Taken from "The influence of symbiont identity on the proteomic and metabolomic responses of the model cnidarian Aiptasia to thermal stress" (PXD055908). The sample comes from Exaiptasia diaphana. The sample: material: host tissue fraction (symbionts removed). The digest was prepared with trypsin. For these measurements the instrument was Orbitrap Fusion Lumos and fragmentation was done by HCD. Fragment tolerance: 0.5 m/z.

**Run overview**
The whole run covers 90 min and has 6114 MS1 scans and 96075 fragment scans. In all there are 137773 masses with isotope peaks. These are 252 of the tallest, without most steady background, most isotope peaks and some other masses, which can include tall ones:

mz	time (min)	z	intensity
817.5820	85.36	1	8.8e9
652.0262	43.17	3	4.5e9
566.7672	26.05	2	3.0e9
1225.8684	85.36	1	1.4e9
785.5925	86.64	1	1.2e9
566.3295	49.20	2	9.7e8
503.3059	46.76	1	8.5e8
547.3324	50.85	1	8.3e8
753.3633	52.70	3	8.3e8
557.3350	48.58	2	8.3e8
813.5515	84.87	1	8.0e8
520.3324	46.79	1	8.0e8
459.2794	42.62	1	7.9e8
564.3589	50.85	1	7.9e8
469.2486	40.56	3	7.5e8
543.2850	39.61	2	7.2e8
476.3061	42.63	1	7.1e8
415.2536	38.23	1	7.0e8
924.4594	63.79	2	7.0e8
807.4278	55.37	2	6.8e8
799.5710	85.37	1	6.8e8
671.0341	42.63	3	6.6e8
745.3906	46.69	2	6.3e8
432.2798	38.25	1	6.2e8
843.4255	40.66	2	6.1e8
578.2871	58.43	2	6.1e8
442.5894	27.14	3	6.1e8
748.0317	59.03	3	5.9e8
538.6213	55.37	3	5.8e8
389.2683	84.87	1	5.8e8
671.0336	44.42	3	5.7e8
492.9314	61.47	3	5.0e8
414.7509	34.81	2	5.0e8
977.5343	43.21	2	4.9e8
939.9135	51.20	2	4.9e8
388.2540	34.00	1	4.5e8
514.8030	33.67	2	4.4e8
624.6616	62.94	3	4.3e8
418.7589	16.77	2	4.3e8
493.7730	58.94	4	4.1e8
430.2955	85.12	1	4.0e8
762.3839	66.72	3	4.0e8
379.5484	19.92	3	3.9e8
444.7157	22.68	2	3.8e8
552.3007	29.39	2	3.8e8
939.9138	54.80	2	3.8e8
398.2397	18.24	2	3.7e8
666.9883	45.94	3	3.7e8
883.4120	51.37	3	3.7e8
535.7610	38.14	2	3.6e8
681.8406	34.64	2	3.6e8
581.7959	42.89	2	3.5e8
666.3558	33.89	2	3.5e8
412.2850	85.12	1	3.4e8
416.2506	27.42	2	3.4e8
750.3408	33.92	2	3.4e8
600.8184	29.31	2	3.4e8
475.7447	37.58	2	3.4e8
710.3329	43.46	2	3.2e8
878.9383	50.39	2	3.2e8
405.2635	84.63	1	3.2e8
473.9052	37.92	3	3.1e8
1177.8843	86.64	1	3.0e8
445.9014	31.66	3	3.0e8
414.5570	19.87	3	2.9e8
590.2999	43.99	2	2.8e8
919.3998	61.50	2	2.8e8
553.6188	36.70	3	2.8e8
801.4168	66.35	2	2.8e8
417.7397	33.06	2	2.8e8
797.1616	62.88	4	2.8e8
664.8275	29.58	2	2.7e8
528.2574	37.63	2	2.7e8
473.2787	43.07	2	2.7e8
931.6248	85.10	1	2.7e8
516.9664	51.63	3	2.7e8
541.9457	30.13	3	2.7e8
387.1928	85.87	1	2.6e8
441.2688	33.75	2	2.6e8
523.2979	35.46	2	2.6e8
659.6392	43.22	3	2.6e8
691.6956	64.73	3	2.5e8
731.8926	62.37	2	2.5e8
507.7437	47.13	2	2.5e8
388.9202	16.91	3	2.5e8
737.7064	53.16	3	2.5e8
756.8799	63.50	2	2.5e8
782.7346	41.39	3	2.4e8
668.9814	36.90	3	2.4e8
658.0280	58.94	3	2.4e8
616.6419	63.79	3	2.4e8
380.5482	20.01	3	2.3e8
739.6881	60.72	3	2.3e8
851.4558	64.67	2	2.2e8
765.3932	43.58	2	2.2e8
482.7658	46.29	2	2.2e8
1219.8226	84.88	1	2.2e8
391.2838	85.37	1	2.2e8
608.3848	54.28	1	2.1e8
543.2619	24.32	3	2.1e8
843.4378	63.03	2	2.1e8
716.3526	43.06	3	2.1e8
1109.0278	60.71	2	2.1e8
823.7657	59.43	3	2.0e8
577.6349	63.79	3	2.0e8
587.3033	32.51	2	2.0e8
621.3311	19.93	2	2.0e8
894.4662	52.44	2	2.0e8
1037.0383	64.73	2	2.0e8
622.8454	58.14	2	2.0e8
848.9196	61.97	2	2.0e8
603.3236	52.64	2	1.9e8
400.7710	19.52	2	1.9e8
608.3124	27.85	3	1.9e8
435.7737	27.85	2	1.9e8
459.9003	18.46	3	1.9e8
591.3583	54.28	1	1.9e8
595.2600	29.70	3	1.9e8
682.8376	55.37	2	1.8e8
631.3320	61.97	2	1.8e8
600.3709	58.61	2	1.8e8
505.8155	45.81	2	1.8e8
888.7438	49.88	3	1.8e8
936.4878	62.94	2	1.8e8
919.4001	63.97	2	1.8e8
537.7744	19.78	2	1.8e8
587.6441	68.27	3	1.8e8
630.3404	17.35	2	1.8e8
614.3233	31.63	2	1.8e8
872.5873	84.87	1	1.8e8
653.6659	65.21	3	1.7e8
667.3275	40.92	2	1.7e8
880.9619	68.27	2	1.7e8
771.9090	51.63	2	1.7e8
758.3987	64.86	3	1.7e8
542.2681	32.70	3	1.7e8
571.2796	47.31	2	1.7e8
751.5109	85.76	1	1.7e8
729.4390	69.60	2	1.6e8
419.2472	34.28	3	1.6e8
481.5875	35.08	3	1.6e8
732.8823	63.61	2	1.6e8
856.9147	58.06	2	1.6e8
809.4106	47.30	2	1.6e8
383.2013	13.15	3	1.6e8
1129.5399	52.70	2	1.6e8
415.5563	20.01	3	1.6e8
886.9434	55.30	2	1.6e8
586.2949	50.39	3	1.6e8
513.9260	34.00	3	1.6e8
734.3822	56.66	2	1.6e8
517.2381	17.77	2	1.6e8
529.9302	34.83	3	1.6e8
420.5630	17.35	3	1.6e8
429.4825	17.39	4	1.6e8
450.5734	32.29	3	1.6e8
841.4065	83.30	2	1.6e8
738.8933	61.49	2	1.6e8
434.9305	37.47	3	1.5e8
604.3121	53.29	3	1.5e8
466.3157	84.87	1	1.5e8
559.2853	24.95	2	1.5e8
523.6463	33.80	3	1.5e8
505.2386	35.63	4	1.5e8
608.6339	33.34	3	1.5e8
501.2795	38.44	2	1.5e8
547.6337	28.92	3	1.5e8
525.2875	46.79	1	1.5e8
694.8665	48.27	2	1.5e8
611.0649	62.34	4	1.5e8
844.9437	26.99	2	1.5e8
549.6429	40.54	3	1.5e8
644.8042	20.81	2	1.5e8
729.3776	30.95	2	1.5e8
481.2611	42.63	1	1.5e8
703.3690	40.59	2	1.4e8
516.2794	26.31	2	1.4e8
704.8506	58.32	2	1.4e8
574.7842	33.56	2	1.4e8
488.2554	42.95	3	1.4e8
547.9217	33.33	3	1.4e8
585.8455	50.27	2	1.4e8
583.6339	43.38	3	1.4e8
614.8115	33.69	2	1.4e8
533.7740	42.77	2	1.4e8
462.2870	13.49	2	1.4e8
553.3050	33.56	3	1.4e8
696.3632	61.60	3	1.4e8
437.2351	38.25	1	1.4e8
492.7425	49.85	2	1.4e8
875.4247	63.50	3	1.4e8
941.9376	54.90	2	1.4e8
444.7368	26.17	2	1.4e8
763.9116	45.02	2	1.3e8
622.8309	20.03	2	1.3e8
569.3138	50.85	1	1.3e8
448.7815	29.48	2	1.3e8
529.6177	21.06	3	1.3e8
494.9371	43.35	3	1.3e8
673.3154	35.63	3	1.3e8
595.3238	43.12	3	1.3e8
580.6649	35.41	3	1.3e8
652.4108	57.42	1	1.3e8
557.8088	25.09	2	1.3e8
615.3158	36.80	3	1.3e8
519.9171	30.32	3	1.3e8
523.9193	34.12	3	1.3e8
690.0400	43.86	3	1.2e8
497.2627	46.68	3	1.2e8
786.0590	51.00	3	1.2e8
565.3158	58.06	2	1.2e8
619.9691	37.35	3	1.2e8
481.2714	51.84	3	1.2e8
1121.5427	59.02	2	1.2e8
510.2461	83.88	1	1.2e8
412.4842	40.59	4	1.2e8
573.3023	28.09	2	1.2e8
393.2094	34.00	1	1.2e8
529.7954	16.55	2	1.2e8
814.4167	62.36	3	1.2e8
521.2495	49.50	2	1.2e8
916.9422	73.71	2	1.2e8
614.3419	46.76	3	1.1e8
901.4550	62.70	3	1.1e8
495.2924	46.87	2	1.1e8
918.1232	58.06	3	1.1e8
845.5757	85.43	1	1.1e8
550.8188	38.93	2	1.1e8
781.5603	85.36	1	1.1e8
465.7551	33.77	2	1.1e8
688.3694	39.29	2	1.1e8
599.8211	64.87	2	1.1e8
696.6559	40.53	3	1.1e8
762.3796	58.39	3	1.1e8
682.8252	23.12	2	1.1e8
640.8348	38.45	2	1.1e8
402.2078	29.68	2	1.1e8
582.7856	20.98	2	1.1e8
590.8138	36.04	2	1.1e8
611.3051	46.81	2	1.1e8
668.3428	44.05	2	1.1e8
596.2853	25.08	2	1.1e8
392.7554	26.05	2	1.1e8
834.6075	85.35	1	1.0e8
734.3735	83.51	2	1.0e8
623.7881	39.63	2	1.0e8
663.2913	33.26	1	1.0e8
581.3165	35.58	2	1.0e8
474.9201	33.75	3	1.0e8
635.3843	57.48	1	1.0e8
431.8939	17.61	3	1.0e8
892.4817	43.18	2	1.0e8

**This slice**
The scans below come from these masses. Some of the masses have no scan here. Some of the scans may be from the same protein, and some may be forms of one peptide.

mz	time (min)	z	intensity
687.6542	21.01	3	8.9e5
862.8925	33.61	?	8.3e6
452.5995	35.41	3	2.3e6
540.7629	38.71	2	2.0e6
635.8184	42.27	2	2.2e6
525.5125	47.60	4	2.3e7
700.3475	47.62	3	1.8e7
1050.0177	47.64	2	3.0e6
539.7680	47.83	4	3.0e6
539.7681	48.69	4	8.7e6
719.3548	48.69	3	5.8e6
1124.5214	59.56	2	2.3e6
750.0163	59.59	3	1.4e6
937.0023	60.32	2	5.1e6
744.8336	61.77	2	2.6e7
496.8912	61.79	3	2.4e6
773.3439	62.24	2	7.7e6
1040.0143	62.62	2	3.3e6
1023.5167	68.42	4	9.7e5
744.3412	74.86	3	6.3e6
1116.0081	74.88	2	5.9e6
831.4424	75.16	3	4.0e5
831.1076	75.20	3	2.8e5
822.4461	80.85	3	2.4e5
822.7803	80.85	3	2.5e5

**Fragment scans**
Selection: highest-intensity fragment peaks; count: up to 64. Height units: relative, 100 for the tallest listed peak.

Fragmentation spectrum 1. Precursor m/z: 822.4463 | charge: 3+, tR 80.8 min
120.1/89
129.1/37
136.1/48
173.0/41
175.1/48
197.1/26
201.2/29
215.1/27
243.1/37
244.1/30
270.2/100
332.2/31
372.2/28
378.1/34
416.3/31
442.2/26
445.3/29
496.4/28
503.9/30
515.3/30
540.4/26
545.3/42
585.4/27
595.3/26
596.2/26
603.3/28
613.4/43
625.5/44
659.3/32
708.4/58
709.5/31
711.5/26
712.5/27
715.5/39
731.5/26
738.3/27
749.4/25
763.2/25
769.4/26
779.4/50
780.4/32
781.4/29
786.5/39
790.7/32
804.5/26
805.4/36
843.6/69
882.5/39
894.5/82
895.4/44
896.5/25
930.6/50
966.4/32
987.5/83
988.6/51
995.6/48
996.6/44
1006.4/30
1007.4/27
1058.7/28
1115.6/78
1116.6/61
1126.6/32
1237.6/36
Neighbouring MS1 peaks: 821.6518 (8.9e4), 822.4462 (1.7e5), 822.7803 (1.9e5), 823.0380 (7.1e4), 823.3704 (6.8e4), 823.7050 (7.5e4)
Candidate: QLEELPGDILEIGAGSGASLNLLR (99%)
Fragment assignments: 175.1: y1+, 201.2: y3++, 515.3: y4+, 585.4: a5+, 595.3: b5-H2O+, 613.4: b5+, 715.5: y6+, 749.4: b7-H2O+, 769.4: y7-NH3+, 786.5: y7+, 843.6: y8+, 882.5: b8+, 930.6: y9+, 987.5: y10+, 988.6: y10+ isotope, 995.6: b9+, 1058.7: y11+, 1115.6: y12+, 1116.6: y12+ isotope, 1237.6: b11+

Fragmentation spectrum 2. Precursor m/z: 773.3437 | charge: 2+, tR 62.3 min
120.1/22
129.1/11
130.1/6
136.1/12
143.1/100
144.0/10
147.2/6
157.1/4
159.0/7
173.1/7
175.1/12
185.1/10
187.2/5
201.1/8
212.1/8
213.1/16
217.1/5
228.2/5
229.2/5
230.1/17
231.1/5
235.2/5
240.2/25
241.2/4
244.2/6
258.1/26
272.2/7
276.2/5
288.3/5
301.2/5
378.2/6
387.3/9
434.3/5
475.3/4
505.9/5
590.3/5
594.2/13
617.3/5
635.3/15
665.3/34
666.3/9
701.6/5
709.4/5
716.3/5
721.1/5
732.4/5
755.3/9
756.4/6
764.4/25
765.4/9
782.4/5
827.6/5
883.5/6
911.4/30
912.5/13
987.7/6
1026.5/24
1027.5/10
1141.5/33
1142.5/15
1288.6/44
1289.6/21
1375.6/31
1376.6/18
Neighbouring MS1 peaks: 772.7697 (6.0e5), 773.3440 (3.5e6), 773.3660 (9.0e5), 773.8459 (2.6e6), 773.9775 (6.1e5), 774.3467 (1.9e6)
Candidate: [Carbamidomethyl]-ISFDDFVAC[Carbamidomethyl]C[Carbamidomethyl]VR (65%)
Fragment assignments: 120.1: imm(F), 143.1: a1+, 157.1: y1-H2O+, 175.1: y1+, 230.1: a2+, 240.2: b2-H2O+, 258.1: b2+, 387.3: b3-H2O+, 434.3: y3+, 594.2: y4+, 617.3: b5-H2O+, 635.3: b5+, 665.3: y5+, 666.3: y5+ isotope, 782.4: b6+, 911.4: y7+, 912.5: y7+ isotope, 1026.5: y8+, 1027.5: y8+ isotope, 1141.5: y9+, 1142.5: y9+ isotope, 1288.6: y10+, 1289.6: y10+ isotope, 1375.6: y11+, 1376.6: y11+ isotope

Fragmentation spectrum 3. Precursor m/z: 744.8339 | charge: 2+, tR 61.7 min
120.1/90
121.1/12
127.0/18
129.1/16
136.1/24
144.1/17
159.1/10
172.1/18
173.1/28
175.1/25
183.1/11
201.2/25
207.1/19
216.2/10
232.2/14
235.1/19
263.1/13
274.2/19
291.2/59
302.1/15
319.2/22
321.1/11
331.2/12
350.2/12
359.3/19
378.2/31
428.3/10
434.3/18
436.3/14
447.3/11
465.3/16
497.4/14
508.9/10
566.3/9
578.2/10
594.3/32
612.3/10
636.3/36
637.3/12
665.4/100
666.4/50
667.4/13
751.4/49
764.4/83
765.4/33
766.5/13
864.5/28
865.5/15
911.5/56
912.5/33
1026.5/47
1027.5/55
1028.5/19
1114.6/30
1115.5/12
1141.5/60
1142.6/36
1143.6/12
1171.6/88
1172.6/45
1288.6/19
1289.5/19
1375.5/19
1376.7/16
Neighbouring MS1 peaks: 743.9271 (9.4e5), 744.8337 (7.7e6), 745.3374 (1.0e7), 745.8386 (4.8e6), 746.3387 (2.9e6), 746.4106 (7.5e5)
Candidate: ISFDDFVAC[Carbamidomethyl]C[Carbamidomethyl]VR (99%)
Fragment assignments: 120.1: imm(F), 173.1: a2+, 175.1: y1+, 183.1: b2-H2O+, 201.2: b2+, 274.2: y2+, 434.3: y3+, 578.2: b5+, 594.3: y4+, 665.4: y5+, 666.4: y5+ isotope, 764.4: y6+, 765.4: y6+ isotope, 911.5: y7+, 912.5: y7+ isotope, 1026.5: y8+, 1141.5: y9+, 1142.6: y9+ isotope, 1288.6: y10+, 1289.5: y10+ isotope, 1375.5: y11+, 1376.7: y11+ isotope

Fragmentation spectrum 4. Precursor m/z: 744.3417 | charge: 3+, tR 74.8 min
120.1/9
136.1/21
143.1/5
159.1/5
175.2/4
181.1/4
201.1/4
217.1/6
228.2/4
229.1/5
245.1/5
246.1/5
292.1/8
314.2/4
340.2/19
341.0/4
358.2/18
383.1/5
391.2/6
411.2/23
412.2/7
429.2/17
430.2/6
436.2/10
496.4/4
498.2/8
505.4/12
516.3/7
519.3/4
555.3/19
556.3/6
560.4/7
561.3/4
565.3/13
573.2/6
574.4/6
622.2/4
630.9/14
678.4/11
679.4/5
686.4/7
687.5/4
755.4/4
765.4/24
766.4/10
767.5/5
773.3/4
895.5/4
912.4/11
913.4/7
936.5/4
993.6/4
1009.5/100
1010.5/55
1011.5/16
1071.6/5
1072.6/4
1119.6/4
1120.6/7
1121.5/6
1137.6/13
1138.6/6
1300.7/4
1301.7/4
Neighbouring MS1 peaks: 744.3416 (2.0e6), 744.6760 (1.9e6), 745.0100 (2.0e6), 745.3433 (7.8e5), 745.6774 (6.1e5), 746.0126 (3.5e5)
Candidate: C[Pyro-carbamidomethyl]LTASGISGTYQPFSLETC[Carbamidomethyl]R (55%)
Fragment assignments: 120.1: imm(F), 136.1: imm(Y), 175.2: y1+, 229.1: a2+, 340.2: b3-H2O+, 358.2: b3+, 411.2: b4-H2O+, 412.2: b4-H2O+ isotope, 429.2: b4+, 430.2: b4+ isotope, 436.2: y3+, 498.2: b5-H2O+, 505.4: y8++, 516.3: b5+, 555.3: b6-H2O+, 556.3: b6-H2O+ isotope, 565.3: y4+, 573.2: b6+, 678.4: y5+, 679.4: y5+ isotope, 686.4: b7+, 755.4: b8-H2O+, 765.4: y6+, 766.4: y6+ isotope, 895.5: y7-NH3+, 912.4: y7+, 1009.5: y8+, 1010.5: y8+ isotope, 1119.6: y9-H2O+, 1120.6: y9-NH3+, 1121.5: y9-NH3+ isotope, 1137.6: y9+, 1138.6: y9+ isotope, 1300.7: y10+

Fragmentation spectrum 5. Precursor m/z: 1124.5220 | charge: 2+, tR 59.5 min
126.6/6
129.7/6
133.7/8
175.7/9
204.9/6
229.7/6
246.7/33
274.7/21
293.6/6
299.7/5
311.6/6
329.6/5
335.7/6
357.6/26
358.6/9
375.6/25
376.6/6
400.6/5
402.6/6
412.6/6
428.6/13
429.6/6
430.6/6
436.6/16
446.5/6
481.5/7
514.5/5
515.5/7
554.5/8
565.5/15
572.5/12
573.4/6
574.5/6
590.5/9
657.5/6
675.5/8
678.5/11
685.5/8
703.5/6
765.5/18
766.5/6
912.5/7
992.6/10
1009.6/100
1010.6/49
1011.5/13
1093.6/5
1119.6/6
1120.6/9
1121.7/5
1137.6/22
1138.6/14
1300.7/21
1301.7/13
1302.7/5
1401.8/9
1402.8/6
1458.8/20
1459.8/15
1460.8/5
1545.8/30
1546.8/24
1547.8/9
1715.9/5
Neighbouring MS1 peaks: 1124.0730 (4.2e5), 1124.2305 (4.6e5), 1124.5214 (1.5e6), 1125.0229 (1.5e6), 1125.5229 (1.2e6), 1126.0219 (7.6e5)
Candidate: C[Carbamidomethyl]LTASGISGTYQPFSLETC[Carbamidomethyl]R (99%)
Fragment assignments: 446.5: b4+, 565.5: y4+, 572.5: b6-H2O+, 573.4: b6-H2O+ isotope, 590.5: b6+, 675.5: a7+, 678.5: y5+, 685.5: b7-H2O+, 703.5: b7+, 765.5: y6+, 766.5: y6+ isotope, 912.5: y7+, 992.6: y8-NH3+, 1009.6: y8+, 1010.6: y8+ isotope, 1093.6: b11-H2O+, 1119.6: y9-H2O+, 1120.6: y9-NH3+, 1121.7: y9-NH3+ isotope, 1137.6: y9+, 1138.6: y9+ isotope, 1300.7: y10+, 1301.7: y10+ isotope, 1401.8: y11+, 1402.8: y11+ isotope, 1458.8: y12+, 1459.8: y12+ isotope, 1545.8: y13+, 1546.8: y13+ isotope, 1715.9: y15+

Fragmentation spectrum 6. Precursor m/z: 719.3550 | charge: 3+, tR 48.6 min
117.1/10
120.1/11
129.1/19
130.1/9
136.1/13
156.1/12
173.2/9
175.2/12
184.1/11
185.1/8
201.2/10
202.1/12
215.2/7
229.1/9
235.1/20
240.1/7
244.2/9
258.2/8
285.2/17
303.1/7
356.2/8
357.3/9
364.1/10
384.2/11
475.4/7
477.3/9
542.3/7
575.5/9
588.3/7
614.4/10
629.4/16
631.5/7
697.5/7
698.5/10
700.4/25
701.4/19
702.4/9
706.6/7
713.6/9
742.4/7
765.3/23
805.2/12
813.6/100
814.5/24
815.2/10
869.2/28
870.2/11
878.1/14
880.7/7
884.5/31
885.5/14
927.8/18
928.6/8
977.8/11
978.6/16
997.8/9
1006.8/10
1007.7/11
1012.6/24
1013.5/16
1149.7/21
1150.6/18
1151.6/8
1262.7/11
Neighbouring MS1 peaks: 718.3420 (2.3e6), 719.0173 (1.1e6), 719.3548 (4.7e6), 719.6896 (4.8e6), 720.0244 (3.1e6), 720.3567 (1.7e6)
Candidate: [Carbamidomethyl]-SGTVEPHELHQALASFGYR (85%)
Fragment assignments: 117.1: a1+, 120.1: imm(F), 136.1: imm(Y), 175.2: y1+, 184.1: b2-H2O+, 202.1: b2+, 285.2: b3-H2O+, 303.1: b3+, 384.2: y10+++ or b4-H2O+, 542.3: y4+, 575.5: y10++, 588.3: b16+++, 629.4: y5+, 700.4: y6+, 713.6: precursor-H2O+++, 765.3: y13++ or b7+, 813.6: y14++, 878.1: y15++, 884.5: y8+, 885.5: y8+ isotope, 927.8: y16++, 1006.8: y18++, 1012.6: y9+, 1013.5: y9+ isotope, 1149.7: y10+, 1150.6: y10+ isotope, 1262.7: y11+

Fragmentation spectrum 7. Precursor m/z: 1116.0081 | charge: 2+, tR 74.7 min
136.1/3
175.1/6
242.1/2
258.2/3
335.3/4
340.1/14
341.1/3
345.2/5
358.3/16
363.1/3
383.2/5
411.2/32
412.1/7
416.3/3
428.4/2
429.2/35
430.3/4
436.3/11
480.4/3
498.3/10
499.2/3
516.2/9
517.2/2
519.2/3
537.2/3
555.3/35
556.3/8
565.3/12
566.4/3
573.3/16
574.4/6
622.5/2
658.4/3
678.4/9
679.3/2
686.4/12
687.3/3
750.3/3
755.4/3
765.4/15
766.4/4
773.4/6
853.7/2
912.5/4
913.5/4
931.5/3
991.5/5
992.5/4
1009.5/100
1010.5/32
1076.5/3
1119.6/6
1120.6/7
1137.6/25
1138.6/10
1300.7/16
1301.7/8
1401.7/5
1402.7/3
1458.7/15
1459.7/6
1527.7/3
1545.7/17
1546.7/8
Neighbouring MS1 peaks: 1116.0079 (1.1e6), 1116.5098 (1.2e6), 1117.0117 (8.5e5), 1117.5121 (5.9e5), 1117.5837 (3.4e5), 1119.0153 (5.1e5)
Relative to scan 5, this peptide measures about 17.03 Da lighter. Recurring here: scan 5's y6+, y7+, y8+, y9+, y10+, y11+, y12+ and y13+. Moved by the same mass: scan 5's b4+ to 429.2, b6+ to 573.3, b7+ to 686.4.
Candidate: C[Pyro-carbamidomethyl]LTASGISGTYQPFSLETC[Carbamidomethyl]R (70%)
Fragment assignments: 136.1: imm(Y), 175.1: y1+, 335.3: y2+, 340.1: b3-H2O+, 358.3: b3+, 411.2: b4-H2O+, 412.1: b4-H2O+ isotope, 429.2: b4+, 430.3: b4+ isotope, 436.3: y3+, 498.3: b5-H2O+, 516.2: b5+, 517.2: b5+ isotope, 555.3: b6-H2O+, 565.3: y4+, 566.4: y4+ isotope, 573.3: b6+, 574.4: b6+ isotope, 658.4: a7+, 678.4: y5+, 679.3: y5+ isotope, 686.4: b7+, 687.3: b7+ isotope, 755.4: b8-H2O+, 765.4: y6+, 766.4: y6+ isotope, 773.4: b8+, 912.5: y7+, 913.5: b10-H2O+, 931.5: b10+, 991.5: y8-H2O+, 1009.5: y8+, 1010.5: y8+ isotope, 1076.5: b11-H2O+, 1119.6: y9-H2O+, 1120.6: y9-NH3+, 1137.6: y9+, 1138.6: y9+ isotope, 1300.7: y10+, 1301.7: y10+ isotope, 1401.7: y11+, 1402.7: y11+ isotope, 1458.7: y12+, 1459.7: y12+ isotope, 1527.7: y13-H2O+, 1545.7: y13+, 1546.7: y13+ isotope

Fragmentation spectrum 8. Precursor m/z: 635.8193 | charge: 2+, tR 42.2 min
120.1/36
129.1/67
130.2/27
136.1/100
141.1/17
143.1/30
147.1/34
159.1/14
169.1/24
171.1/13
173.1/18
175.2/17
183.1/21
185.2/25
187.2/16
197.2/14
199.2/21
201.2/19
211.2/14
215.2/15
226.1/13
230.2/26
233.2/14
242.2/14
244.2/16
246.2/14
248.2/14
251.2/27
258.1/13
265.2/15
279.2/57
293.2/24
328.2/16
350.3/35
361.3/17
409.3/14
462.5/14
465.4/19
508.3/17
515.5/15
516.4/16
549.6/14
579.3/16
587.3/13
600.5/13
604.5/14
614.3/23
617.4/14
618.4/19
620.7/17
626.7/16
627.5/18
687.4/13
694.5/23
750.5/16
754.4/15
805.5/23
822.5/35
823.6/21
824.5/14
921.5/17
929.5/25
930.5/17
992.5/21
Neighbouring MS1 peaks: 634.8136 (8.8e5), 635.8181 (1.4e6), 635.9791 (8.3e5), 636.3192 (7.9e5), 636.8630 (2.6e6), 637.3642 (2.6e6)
Candidate: YDAVQDAFITK (99%)
Fragment assignments: 120.1: imm(F), 129.1: y1-H2O+, 147.1: y1+, 230.2: y2-H2O+, 248.2: y2+, 251.2: a2+, 279.2: b2+, 350.3: b3+, 361.3: y3+, 508.3: y4+, 579.3: y5+, 694.5: y6+, 805.5: y7-NH3+, 822.5: y7+, 823.6: y7+ isotope, 921.5: y8+, 992.5: y9+

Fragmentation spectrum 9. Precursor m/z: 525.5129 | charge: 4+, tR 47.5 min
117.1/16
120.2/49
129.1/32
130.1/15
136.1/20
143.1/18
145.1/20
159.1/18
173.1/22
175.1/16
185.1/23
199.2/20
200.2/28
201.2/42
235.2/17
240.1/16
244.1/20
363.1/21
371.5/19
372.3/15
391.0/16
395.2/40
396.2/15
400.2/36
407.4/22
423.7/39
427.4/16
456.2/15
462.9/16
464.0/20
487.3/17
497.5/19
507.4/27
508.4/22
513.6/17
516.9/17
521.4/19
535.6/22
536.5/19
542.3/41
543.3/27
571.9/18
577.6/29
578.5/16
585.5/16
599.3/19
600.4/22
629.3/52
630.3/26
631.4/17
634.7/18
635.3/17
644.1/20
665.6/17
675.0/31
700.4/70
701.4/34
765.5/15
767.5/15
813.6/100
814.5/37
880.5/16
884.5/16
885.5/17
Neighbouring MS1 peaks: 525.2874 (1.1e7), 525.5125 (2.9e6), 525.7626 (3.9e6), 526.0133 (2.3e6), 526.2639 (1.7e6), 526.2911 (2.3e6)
Relative to scan 6, the neutral mass is about 57.02 Da lighter. Shared peaks include scan 6's y1+, y4+, y5+, y6+, y8+ and y14++. Moved by the same mass: scan 6's b2+ to 145.1.
Candidate: SGTVEPHELHQALASFGYR (99%)
Fragment assignments: 117.1: a2+, 120.2: imm(F), 136.1: imm(Y), 145.1: b2+, 175.1: y1+, 395.2: y3+, 396.2: y3+ isotope, 407.4: y7++, 456.2: b5-H2O+, 542.3: y4+, 629.3: y5+, 630.3: y5+ isotope, 644.1: b12++, 700.4: y6+, 701.4: y6+ isotope, 813.6: y14++, 884.5: y8+

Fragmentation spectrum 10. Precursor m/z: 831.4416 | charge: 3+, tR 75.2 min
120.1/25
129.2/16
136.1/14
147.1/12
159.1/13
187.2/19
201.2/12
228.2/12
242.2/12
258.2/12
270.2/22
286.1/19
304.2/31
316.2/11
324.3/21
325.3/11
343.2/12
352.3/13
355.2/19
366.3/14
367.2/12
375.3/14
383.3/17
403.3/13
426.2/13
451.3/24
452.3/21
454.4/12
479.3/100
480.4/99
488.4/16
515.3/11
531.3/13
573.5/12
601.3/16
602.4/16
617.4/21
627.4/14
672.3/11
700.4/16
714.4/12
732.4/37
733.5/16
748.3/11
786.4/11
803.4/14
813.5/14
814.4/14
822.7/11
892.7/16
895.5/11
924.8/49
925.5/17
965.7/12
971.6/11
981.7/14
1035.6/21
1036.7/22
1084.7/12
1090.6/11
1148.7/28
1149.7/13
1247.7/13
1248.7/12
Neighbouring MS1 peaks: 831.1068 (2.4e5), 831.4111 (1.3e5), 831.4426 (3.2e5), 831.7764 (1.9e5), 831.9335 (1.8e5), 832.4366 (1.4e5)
Candidate: TSDVQLPDGIAFVIANSLVEM[Oxidation]KK isolated at M+1 (98%)
Fragment assignments: 120.1: imm(F), 129.2: y1-H2O+, 147.1: y1+, 258.2: y2-NH3+, 286.1: b3-H2O+, 304.2: b3+, 375.3: a4+, 403.3: b4+, 531.3: b5+, 627.4: b6-NH3+, 672.3: b13++, 895.5: b9-H2O+, 924.8: y17++, 1035.6: y9+, 1148.7: y10+, 1149.7: y10+ isotope, 1247.7: y11+, 1248.7: y11+ isotope

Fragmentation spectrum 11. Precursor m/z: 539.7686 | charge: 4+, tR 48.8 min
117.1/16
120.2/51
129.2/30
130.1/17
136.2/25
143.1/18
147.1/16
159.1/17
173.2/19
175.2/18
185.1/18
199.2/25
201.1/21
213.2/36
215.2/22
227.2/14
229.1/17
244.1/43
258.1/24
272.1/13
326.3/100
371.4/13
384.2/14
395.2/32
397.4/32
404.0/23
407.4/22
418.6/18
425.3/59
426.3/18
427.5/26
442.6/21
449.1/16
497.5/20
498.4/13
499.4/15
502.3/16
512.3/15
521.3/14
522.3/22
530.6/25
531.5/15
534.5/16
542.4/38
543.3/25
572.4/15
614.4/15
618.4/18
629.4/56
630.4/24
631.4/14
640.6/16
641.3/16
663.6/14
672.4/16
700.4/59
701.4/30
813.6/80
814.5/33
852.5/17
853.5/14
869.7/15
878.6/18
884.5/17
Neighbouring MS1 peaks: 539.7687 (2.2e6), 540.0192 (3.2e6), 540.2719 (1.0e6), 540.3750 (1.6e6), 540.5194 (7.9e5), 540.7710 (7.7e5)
Candidate: [Carbamidomethyl]-SGTVEPHELHQALASFGYR (25%) / SGTVEPH[Carbamidomethyl]ELHQALASFGYR (15%) / SGTVEPHELH[Carbamidomethyl]QALASFGYR (15%)
Too few site-determining ions to place the modification firmly.
Fragment assignments under the best match: 117.1: a1+, 120.2: imm(F), 136.2: imm(Y), 175.2: y1+, 384.2: b4-H2O+ or y10+++, 395.2: y3+, 407.4: y7++, 425.3: b11+++, 542.4: y4+, 629.4: y5+, 630.4: y5+ isotope, 672.4: b12++, 700.4: y6+, 701.4: y6+ isotope, 813.6: y7+ or y14++, 884.5: y8+

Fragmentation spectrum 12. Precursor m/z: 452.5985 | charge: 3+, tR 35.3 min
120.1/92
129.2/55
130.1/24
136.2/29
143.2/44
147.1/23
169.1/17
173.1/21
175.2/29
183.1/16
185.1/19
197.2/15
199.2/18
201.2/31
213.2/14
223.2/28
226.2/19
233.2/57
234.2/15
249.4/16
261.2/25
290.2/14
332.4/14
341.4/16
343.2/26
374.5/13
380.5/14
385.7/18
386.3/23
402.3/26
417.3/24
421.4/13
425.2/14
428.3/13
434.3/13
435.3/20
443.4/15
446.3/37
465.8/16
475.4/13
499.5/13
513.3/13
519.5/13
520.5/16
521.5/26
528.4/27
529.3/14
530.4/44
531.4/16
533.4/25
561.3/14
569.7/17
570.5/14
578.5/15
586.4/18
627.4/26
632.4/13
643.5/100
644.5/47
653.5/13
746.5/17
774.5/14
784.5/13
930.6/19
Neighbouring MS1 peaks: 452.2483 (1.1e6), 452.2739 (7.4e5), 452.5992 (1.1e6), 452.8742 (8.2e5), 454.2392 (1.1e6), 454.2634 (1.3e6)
Candidate: LSPQALNVMVKR (90%)
Fragment assignments: 173.1: a2+, 175.2: y1+, 183.1: b2-H2O+, 201.2: b2+, 402.3: y3+, 465.8: y8++, 533.4: y4+, 578.5: y10++, 632.4: y5+, 746.5: y6+, 930.6: y8+

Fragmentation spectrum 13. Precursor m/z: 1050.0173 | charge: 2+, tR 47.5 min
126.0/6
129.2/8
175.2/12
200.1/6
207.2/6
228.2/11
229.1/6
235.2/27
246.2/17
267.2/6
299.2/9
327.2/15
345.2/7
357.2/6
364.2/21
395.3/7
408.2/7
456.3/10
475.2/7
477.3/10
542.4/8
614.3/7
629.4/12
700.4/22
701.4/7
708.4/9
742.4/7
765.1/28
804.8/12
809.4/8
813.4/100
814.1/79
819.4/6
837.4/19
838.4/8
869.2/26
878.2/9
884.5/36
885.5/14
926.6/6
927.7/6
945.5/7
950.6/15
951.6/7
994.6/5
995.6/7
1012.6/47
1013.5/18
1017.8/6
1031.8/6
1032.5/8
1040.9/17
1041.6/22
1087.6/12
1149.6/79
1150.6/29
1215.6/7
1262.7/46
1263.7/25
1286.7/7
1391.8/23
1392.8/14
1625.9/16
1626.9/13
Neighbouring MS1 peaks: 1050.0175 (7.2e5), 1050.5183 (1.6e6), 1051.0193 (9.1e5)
The same neutral mass as scan 9, at another charge and at about the same time. The peaks in common include that scan's y1+, y3+, y4+, y5+, y6+ and y8+.
Candidate: SGTVEPHELHQALASFGYR (99%)
Fragment assignments: 175.2: y1+, 228.2: b3-H2O+, 246.2: b3+, 327.2: b4-H2O+, 345.2: b4+, 395.3: y3+, 456.3: b5-H2O+, 542.4: y4+, 629.4: y5+, 700.4: y6+, 701.4: y6+ isotope, 708.4: b7+, 765.1: y13++, 809.4: a8+, 813.4: y7+, 819.4: b8-H2O+, 837.4: b8+, 838.4: b8+ isotope, 869.2: y15-H2O++, 878.2: y15++, 884.5: y8+, 885.5: y8+ isotope, 927.7: y16++, 950.6: b9+, 951.6: b9+ isotope, 994.6: y9-H2O+, 995.6: y9-NH3+, 1012.6: y9+, 1013.5: y9+ isotope, 1040.9: precursor-H2O++, 1087.6: b10+, 1149.6: y10+, 1150.6: y10+ isotope, 1215.6: b11+, 1262.7: y11+, 1263.7: y11+ isotope, 1286.7: b12+, 1391.8: y12+, 1392.8: y12+ isotope, 1625.9: y14+, 1626.9: y14+ isotope

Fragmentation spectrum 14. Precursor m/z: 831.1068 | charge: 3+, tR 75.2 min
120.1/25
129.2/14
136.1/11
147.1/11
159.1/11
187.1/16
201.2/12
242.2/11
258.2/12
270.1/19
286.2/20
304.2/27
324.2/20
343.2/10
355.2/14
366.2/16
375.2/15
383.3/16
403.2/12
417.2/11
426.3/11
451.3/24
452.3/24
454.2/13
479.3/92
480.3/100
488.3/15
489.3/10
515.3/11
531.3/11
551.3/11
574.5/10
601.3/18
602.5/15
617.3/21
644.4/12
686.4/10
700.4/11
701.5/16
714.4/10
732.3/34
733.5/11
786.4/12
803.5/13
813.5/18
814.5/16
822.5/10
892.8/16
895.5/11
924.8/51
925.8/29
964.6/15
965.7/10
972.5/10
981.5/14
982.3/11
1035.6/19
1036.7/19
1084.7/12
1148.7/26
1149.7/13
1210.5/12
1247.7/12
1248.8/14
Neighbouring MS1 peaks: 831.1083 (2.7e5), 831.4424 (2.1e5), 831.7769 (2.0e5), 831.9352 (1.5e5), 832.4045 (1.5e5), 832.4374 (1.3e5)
Candidate: TSDVQLPDGIAFVIANSLVEM[Oxidation]KK (99%)
Fragment assignments: 120.1: imm(F), 129.2: y1-H2O+, 147.1: y1+, 258.2: y2-NH3+, 286.2: b3-H2O+, 304.2: b3+, 403.2: b4+, 531.3: b5+, 551.3: y4+, 644.4: b6+, 895.5: b9-H2O+, 924.8: y17++, 964.6: y8+, 965.7: y8+ isotope, 981.5: y18++, 1035.6: y9+, 1148.7: y10+, 1149.7: y10+ isotope, 1247.7: y11+

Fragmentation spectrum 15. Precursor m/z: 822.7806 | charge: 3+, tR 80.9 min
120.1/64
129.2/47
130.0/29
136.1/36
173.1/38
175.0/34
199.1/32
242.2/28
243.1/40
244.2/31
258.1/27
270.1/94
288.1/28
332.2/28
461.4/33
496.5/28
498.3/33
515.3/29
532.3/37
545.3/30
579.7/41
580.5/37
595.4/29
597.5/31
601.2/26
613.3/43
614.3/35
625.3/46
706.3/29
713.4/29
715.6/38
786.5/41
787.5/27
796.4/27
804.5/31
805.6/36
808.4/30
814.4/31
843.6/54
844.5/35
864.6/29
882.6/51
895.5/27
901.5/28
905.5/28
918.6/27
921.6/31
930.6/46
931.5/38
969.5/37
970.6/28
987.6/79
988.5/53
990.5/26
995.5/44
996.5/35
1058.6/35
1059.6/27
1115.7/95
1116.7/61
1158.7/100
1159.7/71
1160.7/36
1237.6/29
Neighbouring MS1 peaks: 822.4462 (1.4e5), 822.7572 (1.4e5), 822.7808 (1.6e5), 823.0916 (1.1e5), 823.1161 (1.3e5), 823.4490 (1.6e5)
Candidate: QLEELPGDILEIGAGSGASLNLLR isolated at M+1 (99%)
Fragment assignments: 175.0: y1+, 242.2: b2+, 288.1: y2+, 515.3: y4+, 595.4: b5-H2O+, 613.3: b5+, 715.6: y6+, 786.5: y7+, 843.6: y8+, 844.5: y8+ isotope, 882.6: b8+, 930.6: y9+, 987.6: y10+, 988.5: y10+ isotope, 995.5: b9+, 996.5: b9+ isotope, 1058.6: y11+, 1059.6: y11+ isotope, 1115.7: y12+, 1116.7: y12+ isotope, 1237.6: b11+

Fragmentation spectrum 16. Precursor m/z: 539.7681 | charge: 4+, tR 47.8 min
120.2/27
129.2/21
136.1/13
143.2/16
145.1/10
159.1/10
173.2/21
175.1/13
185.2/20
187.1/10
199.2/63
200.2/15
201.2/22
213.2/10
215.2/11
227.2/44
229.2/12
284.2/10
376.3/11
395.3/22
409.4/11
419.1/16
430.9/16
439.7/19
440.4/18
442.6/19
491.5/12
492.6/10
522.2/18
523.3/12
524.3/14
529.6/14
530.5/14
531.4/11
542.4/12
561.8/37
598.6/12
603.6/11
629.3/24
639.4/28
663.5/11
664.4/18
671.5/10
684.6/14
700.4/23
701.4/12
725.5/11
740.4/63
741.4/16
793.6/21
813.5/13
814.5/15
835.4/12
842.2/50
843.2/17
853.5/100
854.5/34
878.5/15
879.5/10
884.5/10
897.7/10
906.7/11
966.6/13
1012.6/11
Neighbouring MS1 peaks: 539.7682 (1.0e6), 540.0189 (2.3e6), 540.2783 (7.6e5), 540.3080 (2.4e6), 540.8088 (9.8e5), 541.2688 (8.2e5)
Same neutral mass as scan 6, at another charge. A modification may sit on another residue here, which would move the fragments between the two sites. The peaks in common include scan 6's y1+, y4+, y5+, y6+, y8+ and y9+.
Candidate: SGTVEPHELH[Carbamidomethyl]QALASFGYR (70%) / SGTVEPH[Carbamidomethyl]ELHQALASFGYR (15%)
Too few site-determining ions to place the modification firmly.
Fragment assignments under the best match: 120.2: imm(F), 136.1: imm(Y), 145.1: b2+, 175.1: y1+, 395.3: y3+, 524.3: y4-H2O+, 529.6: y13+++, 542.4: y4+, 561.8: y14+++, 629.3: y5+, 663.5: b12-H2O++, 700.4: y6+, 701.4: y6+ isotope, 793.6: y13++, 813.5: y7+, 842.2: y14++, 884.5: y8+, 906.7: y15++, 1012.6: y9+

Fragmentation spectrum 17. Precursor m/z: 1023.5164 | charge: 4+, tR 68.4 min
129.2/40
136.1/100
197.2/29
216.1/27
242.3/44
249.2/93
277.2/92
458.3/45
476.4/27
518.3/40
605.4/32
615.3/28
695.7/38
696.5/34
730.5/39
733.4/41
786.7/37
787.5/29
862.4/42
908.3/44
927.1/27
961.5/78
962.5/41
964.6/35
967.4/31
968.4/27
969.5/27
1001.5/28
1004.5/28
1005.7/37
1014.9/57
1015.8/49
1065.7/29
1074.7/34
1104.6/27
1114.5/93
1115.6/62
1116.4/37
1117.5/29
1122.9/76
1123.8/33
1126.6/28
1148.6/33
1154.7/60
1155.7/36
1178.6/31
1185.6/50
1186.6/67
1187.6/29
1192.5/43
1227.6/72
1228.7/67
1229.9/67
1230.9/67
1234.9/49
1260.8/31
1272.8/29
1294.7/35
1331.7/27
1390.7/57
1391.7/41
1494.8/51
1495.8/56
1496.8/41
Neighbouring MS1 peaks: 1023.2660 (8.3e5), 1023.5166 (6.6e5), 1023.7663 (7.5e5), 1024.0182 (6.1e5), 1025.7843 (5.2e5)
Candidate: LYLQLDERDDEIQSQSQTINQLKEQIVEQEESLK isolated at M+1 (98%)
Fragment assignments: 129.2: y1-H2O+, 136.1: imm(Y), 242.3: y2-H2O+, 249.2: a2+, 277.2: b2+, 476.4: y4+, 518.3: b4+, 605.4: y5+, 733.4: y6+, 862.4: y7+, 961.5: y8+, 962.5: y8+ isotope, 967.4: b16++, 1074.7: y9+, 1122.9: y19++, 1186.6: y20++, 1294.7: y22++, 1331.7: y11+, 1390.7: b11+, 1391.7: b11+ isotope

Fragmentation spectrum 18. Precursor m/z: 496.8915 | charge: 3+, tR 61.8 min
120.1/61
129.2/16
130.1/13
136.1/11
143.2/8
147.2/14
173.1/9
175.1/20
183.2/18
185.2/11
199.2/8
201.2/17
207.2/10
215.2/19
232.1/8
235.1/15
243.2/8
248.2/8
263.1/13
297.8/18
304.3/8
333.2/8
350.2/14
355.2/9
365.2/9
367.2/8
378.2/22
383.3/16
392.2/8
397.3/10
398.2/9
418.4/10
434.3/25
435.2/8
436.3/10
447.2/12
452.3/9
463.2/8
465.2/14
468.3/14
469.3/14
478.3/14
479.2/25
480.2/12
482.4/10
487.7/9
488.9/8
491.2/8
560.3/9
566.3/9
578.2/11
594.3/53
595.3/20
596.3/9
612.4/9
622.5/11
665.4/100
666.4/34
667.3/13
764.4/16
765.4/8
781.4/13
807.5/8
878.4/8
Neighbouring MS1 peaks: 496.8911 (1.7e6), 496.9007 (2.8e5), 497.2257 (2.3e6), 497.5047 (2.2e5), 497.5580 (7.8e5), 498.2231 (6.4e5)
The same neutral mass as scan 3, in a different charge state and at about the same time. Shared peaks include scan 3's b2+, b5+, y1+, y3+, y4+, y5+ and y6+.
Candidate: ISFDDFVAC[Carbamidomethyl]C[Carbamidomethyl]VR (99%)
Fragment assignments: 120.1: imm(F), 173.1: a2+, 175.1: y1+, 183.2: b2-H2O+, 201.2: b2+, 434.3: y3+, 435.2: y3+ isotope, 463.2: b4+, 491.2: precursor-H2O+++, 560.3: b5-H2O+, 578.2: b5+, 594.3: y4+, 595.3: y4+ isotope, 665.4: y5+, 666.4: y5+ isotope, 764.4: y6+, 765.4: y6+ isotope

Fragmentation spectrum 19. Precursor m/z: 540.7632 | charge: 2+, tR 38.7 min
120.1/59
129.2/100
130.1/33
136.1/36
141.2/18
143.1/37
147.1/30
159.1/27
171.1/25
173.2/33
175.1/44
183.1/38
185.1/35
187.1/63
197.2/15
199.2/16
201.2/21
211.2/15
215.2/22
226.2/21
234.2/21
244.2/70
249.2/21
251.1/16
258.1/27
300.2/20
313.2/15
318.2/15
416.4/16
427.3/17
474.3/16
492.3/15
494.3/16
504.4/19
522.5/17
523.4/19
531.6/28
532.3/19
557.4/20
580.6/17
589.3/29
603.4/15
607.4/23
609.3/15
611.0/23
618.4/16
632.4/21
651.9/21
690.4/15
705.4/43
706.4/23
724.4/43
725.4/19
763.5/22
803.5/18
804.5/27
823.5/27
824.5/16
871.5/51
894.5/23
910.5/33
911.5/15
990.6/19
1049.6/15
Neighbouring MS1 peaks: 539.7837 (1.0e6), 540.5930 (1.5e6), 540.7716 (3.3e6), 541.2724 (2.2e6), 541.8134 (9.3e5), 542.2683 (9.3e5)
Candidate: ADAVDDFISK (99%)
Fragment assignments: 120.1: imm(F), 129.2: y1-H2O+, 147.1: y1+, 159.1: a2+, 187.1: b2+, 234.2: y2+, 258.1: b3+, 494.3: y4+, 609.3: y5+, 724.4: y6+, 725.4: y6+ isotope, 823.5: y7+, 824.5: y7+ isotope, 894.5: y8+

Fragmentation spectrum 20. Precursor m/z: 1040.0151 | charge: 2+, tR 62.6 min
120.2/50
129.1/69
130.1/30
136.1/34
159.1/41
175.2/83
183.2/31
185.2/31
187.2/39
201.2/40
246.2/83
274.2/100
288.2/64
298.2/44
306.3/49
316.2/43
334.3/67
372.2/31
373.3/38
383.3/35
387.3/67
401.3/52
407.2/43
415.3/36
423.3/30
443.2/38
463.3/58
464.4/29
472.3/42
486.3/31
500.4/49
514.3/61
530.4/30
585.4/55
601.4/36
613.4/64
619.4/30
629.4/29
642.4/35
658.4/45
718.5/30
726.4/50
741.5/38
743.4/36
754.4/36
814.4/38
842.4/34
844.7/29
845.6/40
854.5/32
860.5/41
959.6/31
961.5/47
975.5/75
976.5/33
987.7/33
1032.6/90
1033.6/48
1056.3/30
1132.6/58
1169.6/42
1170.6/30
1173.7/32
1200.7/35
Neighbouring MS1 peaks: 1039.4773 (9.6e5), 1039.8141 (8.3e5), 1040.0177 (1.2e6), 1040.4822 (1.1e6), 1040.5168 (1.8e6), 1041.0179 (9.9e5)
Candidate: VSEALFATKPGC[Carbamidomethyl]GAAVLC[Carbamidomethyl]LD (90%)
Fragment assignments: 120.2: imm(F), 159.1: a2+, 187.2: b2+, 288.2: a3+, 298.2: b3-H2O+, 316.2: b3+, 387.3: b4+, 407.2: y3+, 500.4: b5+, 619.4: y5+, 629.4: b6-H2O+, 718.5: b7+, 1132.6: y11+

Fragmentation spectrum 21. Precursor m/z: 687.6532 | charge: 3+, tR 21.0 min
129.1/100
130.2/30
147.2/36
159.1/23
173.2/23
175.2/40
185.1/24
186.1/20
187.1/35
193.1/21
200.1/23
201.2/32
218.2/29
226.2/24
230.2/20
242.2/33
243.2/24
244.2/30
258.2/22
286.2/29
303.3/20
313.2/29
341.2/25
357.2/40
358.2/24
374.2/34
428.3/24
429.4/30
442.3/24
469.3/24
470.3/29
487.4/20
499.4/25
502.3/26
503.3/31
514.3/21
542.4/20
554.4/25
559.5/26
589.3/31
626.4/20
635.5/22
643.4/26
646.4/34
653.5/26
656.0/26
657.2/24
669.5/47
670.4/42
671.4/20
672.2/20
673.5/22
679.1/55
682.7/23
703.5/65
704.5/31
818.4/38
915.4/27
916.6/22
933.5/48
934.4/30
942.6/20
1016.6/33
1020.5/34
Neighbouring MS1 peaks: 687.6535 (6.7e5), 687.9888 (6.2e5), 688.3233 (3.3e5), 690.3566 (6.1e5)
Candidate: LKVNVADSDGEDDGGSQAQR (99%)
Fragment assignments: 175.2: y1+, 242.2: b2+, 286.2: y2-NH3+, 303.3: y2+, 341.2: b3+, 374.2: y3+, 502.3: y4+, 554.4: b5+, 589.3: y5+, 646.4: y6+, 703.5: y7+, 704.5: y7+ isotope, 818.4: y8+, 933.5: y9+, 934.4: y9+ isotope, 942.6: b9+

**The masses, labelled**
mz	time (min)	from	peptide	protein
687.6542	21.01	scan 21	LKVNVADSDGEDDGGSQAQR	Kinesin heavy chain (A0A913WS31)
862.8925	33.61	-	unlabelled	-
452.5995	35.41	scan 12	LSPQALNVMVKR	EF-hand domain-containing protein (A0A913WP32)
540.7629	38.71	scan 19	ADAVDDFISK	Galactokinase (A0A913X628)
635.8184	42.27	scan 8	YDAVQDAFITK	Galactokinase (A0A913X628)
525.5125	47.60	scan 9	SGTVEPHELHQALASFGYR	EF-hand domain-containing protein (A0A913WP32)
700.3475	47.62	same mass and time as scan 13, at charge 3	SGTVEPHELHQALASFGYR	EF-hand domain-containing protein (A0A913WP32)
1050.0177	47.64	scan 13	SGTVEPHELHQALASFGYR	EF-hand domain-containing protein (A0A913WP32)
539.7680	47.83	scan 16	SGTVEPHELH[Carbamidomethyl]QALASFGYR (site uncertain)	EF-hand domain-containing protein (A0A913WP32)
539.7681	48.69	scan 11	[Carbamidomethyl]-SGTVEPHELHQALASFGYR (only a guess)	EF-hand domain-containing protein (A0A913WP32), if the peptide is right
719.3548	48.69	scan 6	[Carbamidomethyl]-SGTVEPHELHQALASFGYR	EF-hand domain-containing protein (A0A913WP32)
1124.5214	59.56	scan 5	C[Carbamidomethyl]LTASGISGTYQPFSLETC[Carbamidomethyl]R	EF-hand domain-containing protein (A0A913WP32)
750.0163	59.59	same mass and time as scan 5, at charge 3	C[Carbamidomethyl]LTASGISGTYQPFSLETC[Carbamidomethyl]R	EF-hand domain-containing protein (A0A913WP32)
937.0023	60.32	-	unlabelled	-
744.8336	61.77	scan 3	ISFDDFVAC[Carbamidomethyl]C[Carbamidomethyl]VR	EF-hand domain-containing protein (A0A913WP32)
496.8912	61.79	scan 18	ISFDDFVAC[Carbamidomethyl]C[Carbamidomethyl]VR	EF-hand domain-containing protein (A0A913WP32)
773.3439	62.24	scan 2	[Carbamidomethyl]-ISFDDFVAC[Carbamidomethyl]C[Carbamidomethyl]VR (uncertain)	EF-hand domain-containing protein (A0A913WP32), if the peptide is right
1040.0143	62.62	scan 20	VSEALFATKPGC[Carbamidomethyl]GAAVLC[Carbamidomethyl]LD	Galactokinase (A0A913X628)
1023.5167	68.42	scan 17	LYLQLDERDDEIQSQSQTINQLKEQIVEQEESLK isolated at M+1	Kinesin heavy chain (A0A913WS31)
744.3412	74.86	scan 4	C[Pyro-carbamidomethyl]LTASGISGTYQPFSLETC[Carbamidomethyl]R (uncertain)	EF-hand domain-containing protein (A0A913WP32), if the peptide is right
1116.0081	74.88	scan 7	C[Pyro-carbamidomethyl]LTASGISGTYQPFSLETC[Carbamidomethyl]R (uncertain)	EF-hand domain-containing protein (A0A913WP32), if the peptide is right
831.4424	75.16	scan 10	TSDVQLPDGIAFVIANSLVEM[Oxidation]KK isolated at M+1	Galactokinase (A0A913X628)
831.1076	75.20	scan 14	TSDVQLPDGIAFVIANSLVEM[Oxidation]KK	Galactokinase (A0A913X628)
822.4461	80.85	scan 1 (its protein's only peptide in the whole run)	QLEELPGDILEIGAGSGASLNLLR	Methyltransferase type 11 domain-containing protein (A0A913WUQ9) (rests on one peptide)
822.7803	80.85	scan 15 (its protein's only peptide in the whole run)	QLEELPGDILEIGAGSGASLNLLR isolated at M+1	Methyltransferase type 11 domain-containing protein (A0A913WUQ9) (rests on one peptide)

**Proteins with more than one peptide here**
- Scans 3, 5, 6, 9, 12, 13, 16 and 18: 4 peptides of EF-hand domain-containing protein (A0A913WP32). These scans cover residues 46-65, 106-136 and 143-154 of its 187 residues. Scans 2, 4, 7 and 11 may belong here too.
- Scans 8, 10, 14, 19 and 20: 4 peptides of Galactokinase (A0A913X628). These scans cover residues 39-49, 236-258, 440-449 and 465-484 of its 484 residues.
- Scans 17 and 21: 2 peptides of Kinesin heavy chain (A0A913WS31). These scans cover residues 432-465 and 824-843 of its 1118 residues.